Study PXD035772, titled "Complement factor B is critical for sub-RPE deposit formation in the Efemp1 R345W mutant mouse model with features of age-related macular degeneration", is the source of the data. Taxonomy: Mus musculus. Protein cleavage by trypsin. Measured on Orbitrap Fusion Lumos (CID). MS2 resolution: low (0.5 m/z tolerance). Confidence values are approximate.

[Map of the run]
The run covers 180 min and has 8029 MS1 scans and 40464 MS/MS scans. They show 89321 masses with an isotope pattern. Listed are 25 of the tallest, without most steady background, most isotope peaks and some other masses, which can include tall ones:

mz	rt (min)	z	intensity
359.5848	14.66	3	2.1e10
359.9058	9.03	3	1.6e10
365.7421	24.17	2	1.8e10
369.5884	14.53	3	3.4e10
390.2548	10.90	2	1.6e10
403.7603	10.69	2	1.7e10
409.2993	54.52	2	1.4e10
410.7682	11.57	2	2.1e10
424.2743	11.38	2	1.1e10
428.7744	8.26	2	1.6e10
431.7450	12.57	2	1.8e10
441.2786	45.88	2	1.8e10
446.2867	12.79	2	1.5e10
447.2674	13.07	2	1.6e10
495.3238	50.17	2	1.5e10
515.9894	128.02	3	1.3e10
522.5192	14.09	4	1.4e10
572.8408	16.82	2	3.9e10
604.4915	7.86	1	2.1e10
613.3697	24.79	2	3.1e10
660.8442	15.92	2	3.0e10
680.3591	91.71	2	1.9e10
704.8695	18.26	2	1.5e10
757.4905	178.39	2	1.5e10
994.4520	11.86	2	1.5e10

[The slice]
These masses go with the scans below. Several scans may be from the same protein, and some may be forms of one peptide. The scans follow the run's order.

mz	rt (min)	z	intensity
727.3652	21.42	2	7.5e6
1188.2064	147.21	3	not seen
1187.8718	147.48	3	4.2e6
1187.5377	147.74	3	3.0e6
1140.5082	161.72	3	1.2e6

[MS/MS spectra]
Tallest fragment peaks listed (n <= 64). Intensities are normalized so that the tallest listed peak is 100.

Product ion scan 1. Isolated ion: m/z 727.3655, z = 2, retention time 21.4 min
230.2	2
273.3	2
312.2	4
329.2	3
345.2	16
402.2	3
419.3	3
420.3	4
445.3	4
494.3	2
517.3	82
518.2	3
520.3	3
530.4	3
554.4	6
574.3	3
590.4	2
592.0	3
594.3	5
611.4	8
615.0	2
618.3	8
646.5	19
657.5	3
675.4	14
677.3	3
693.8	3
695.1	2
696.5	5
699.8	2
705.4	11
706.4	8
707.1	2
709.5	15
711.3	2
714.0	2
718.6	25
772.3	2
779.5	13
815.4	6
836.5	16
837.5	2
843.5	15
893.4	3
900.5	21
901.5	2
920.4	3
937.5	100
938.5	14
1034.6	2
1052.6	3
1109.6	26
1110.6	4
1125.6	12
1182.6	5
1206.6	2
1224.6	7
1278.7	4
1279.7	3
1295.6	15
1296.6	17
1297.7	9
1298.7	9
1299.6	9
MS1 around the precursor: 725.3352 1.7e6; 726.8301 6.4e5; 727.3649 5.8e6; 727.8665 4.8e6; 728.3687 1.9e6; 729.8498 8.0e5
Peptide matches: {"(+229.16)-DGDTGPAGPQGPR": "99%"}
Explained peaks: 312.2 y3-NH3, 329.2 y3, 345.2 b1, 402.2 b2, 517.3 b3, 518.2 b3 iso1, 554.4 y5, 590.4 a4, 594.3 y6-NH3, 611.4 y6, 618.3 b4, 657.5 b5-H2O, 675.4 b5, 718.6 precursor-H2O(2+), 779.5 y8, 815.4 a7, 836.5 y9, 837.5 y9 iso1, 843.5 b7, 900.5 b8, 901.5 b8 iso1, 920.4 y10-NH3, 937.5 y10, 938.5 y10 iso1, 1034.6 y11-H2O, 1052.6 y11, 1109.6 y12, 1110.6 y12 iso1, 1125.6 b10, 1182.6 b11, 1279.7 b12

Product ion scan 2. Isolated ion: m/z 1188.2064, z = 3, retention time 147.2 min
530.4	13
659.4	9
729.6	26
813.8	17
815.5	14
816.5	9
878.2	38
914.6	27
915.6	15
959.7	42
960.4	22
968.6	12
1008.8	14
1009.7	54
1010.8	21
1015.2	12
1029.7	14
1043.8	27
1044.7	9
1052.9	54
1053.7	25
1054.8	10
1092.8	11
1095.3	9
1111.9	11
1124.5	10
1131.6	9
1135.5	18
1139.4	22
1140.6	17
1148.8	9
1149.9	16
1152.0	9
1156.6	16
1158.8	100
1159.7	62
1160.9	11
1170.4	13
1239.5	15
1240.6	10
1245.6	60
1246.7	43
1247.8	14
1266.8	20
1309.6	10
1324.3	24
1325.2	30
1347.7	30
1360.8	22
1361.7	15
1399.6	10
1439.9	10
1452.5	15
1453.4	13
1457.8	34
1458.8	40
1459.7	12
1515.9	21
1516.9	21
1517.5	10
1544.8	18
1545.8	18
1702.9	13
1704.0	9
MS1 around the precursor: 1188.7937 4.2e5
Peptide matches: {"(+229.16)-REGEC(+57.02)C(+57.02)AFC(+57.02)PEEYVSPN(+0.98)SEDVGVEGPK(+229.16) selected as M+2": "90%"}
Explained peaks: 530.4 y3, 659.4 y4, 729.6 y12(2+), 815.5 y6, 816.5 y6 iso1, 878.2 b12(2+), 914.6 y7, 915.6 y7 iso1, 959.7 b13(2+), 968.6 y16(2+), 1029.7 y8, 1052.9 b15(2+), 1158.8 y9 or b17(2+), 1239.5 b8, 1240.6 b8 iso1, 1245.6 y10, 1246.7 y10 iso1, 1266.8 b19(2+), 1324.3 b20(2+), 1360.8 y11, 1361.7 y11 iso1, 1399.6 b9, 1457.8 y12, 1544.8 y13 or b25(2+)

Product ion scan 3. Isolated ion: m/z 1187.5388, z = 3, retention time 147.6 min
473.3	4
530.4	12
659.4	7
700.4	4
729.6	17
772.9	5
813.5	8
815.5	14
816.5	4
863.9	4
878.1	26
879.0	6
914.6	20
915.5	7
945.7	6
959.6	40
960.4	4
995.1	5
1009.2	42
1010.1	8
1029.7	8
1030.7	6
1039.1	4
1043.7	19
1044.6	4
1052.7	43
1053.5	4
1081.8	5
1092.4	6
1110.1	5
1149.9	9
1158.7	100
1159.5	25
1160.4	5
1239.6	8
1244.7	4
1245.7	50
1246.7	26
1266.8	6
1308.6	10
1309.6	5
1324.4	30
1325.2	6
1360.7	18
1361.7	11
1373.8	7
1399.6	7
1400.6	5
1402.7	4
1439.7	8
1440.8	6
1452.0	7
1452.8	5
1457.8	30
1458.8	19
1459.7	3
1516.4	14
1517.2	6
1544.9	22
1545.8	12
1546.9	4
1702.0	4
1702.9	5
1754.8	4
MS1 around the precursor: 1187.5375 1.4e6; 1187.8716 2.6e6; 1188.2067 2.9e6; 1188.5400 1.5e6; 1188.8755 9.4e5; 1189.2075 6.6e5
Peptide matches: {"(+229.16)-REGEC(+57.02)C(+57.02)AFC(+57.02)PEEYVSPN(+0.98)SEDVGVEGPK(+229.16)": "85%", "none of these": "15%"}
Explained peaks: 473.3 y2, 530.4 y3, 659.4 y4, 700.4 b9(2+), 729.6 y12(2+), 772.9 y13(2+), 815.5 y6, 816.5 y6 iso1, 878.1 b12(2+), 914.6 y7, 915.5 y7 iso1, 959.6 b13(2+), 1009.2 b14(2+), 1029.7 y8, 1030.7 y8 iso1, 1043.7 b15-H2O(2+), 1052.7 b15(2+), 1081.8 y18(2+), 1149.9 b17-H2O(2+) or b17-NH3(2+), 1158.7 y9, 1159.5 y9 iso1, 1239.6 b8, 1245.7 y10, 1246.7 y10 iso1, 1266.8 b19(2+), 1324.4 b20(2+), 1360.7 y11, 1361.7 y11 iso1, 1373.8 b21(2+), 1399.6 b9, 1400.6 b9 iso1, 1439.7 y12-H2O, 1457.8 y12, 1458.8 y12 iso1, 1516.4 b24(2+), 1544.9 y13 or b25(2+), 1754.8 b12

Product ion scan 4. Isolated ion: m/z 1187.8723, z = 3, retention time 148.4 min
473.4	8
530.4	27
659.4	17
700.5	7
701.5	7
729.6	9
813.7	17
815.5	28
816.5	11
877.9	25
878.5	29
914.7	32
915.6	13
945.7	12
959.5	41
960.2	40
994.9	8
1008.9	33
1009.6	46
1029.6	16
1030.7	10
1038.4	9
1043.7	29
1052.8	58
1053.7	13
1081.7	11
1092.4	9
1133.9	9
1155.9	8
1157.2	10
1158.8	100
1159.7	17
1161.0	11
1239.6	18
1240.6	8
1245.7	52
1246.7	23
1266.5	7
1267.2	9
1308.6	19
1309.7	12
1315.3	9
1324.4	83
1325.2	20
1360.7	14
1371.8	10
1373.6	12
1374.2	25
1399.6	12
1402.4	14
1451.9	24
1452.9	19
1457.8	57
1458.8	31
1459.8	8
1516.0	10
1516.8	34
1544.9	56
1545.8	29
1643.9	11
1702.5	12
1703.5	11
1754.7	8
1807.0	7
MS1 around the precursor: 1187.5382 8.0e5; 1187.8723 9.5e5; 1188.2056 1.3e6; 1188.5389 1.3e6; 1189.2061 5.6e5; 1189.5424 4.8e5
Peptide matches: {"(+229.16)-REGEC(+57.02)C(+57.02)AFC(+57.02)PEEYVSPN(+0.98)SEDVGVEGPK(+229.16) selected as M+1": "90%"}
Explained peaks: 473.4 y2, 530.4 y3, 659.4 y4, 700.5 b9(2+), 701.5 b4, 729.6 y12(2+), 813.7 b11(2+) or y14-H2O(2+), 815.5 y6, 816.5 y6 iso1, 877.9 b12(2+), 914.7 y7, 915.6 y7 iso1, 959.5 b13(2+), 1008.9 b14(2+), 1029.6 y8, 1030.7 y8 iso1, 1043.7 b15-H2O(2+), 1052.8 b15(2+), 1081.7 y18(2+), 1092.4 b7, 1158.8 b17(2+) or y9, 1239.6 b8, 1240.6 b8 iso1, 1245.7 y10, 1246.7 y10 iso1, 1266.5 b19(2+), 1315.3 b20-H2O(2+), 1324.4 b20(2+), 1360.7 y11, 1373.6 b21(2+), 1399.6 b9, 1402.4 b22(2+), 1451.9 b23(2+), 1457.8 y12, 1458.8 y12 iso1, 1516.0 b24(2+), 1544.9 b25(2+) or y13, 1643.9 y14, 1754.7 b12, 1807.0 y15

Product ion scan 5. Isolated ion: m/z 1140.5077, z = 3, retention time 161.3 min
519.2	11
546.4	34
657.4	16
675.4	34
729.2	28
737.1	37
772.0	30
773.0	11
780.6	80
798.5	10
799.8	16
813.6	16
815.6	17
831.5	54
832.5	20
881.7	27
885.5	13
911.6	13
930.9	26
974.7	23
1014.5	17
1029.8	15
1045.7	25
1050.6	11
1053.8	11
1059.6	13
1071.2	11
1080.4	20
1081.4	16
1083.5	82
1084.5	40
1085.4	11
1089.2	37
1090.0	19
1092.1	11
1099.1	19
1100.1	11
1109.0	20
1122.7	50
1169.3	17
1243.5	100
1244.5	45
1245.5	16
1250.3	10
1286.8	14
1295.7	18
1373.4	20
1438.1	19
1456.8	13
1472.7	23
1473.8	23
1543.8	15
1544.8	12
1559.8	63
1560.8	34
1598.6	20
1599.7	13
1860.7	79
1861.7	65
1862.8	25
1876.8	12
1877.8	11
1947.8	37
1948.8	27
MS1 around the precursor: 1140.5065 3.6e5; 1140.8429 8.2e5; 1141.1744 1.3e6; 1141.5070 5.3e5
Peptide matches: {"(+229.16)-EGEC(+57.02)C(+57.02)AFC(+57.02)PEEYVSPNSEDVGVEGP(+15.99)K(+229.16)": "40%", "none of these": "60%"}
Explained peaks: 546.4 y3, 657.4 y4-H2O, 675.4 y4, 737.1 y12(2+), 780.6 y13(2+), 813.6 y6-H2O, 831.5 y6, 832.5 y6 iso1, 911.6 y15(2+), 930.9 b13(2+), 974.7 b14(2+), 1045.7 y8, 1071.2 b16-H2O(2+), 1083.5 b7, 1084.5 b7 iso1, 1089.2 y18(2+), 1169.3 y19(2+), 1243.5 b8, 1244.5 b8 iso1, 1373.4 b22(2+), 1438.1 y23(2+) or b23(2+), 1472.7 y12, 1473.8 y12 iso1, 1559.8 y13, 1560.8 y13 iso1, 1598.6 b11, 1599.7 b11 iso1, 1860.7 b13, 1861.7 b13 iso1, 1947.8 b14, 1948.8 b14 iso1

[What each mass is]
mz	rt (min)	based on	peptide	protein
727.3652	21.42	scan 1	(+229.16)-DGDTGPAGPQGPR	a variant or close relative of Col1a1
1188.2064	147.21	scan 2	(+229.16)-REGEC(+57.02)C(+57.02)AFC(+57.02)PEEYVSPN(+0.98)SEDVGVEGPK(+229.16) selected as M+2	Col1a1
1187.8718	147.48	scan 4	(+229.16)-REGEC(+57.02)C(+57.02)AFC(+57.02)PEEYVSPN(+0.98)SEDVGVEGPK(+229.16) selected as M+1	Col1a1
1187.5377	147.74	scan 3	(+229.16)-REGEC(+57.02)C(+57.02)AFC(+57.02)PEEYVSPN(+0.98)SEDVGVEGPK(+229.16)	Col1a1
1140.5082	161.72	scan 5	(+229.16)-EGEC(+57.02)C(+57.02)AFC(+57.02)PEEYVSPNSEDVGVEGP(+15.99)K(+229.16) (only a guess)	Col1a1, if the peptide is right

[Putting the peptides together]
- Scans 1, 2, 3 and 4: 2 peptides of Collagen alpha-1(I) chain (Col1a1, P11087) or of its close relatives. Scan 5 may belong here too.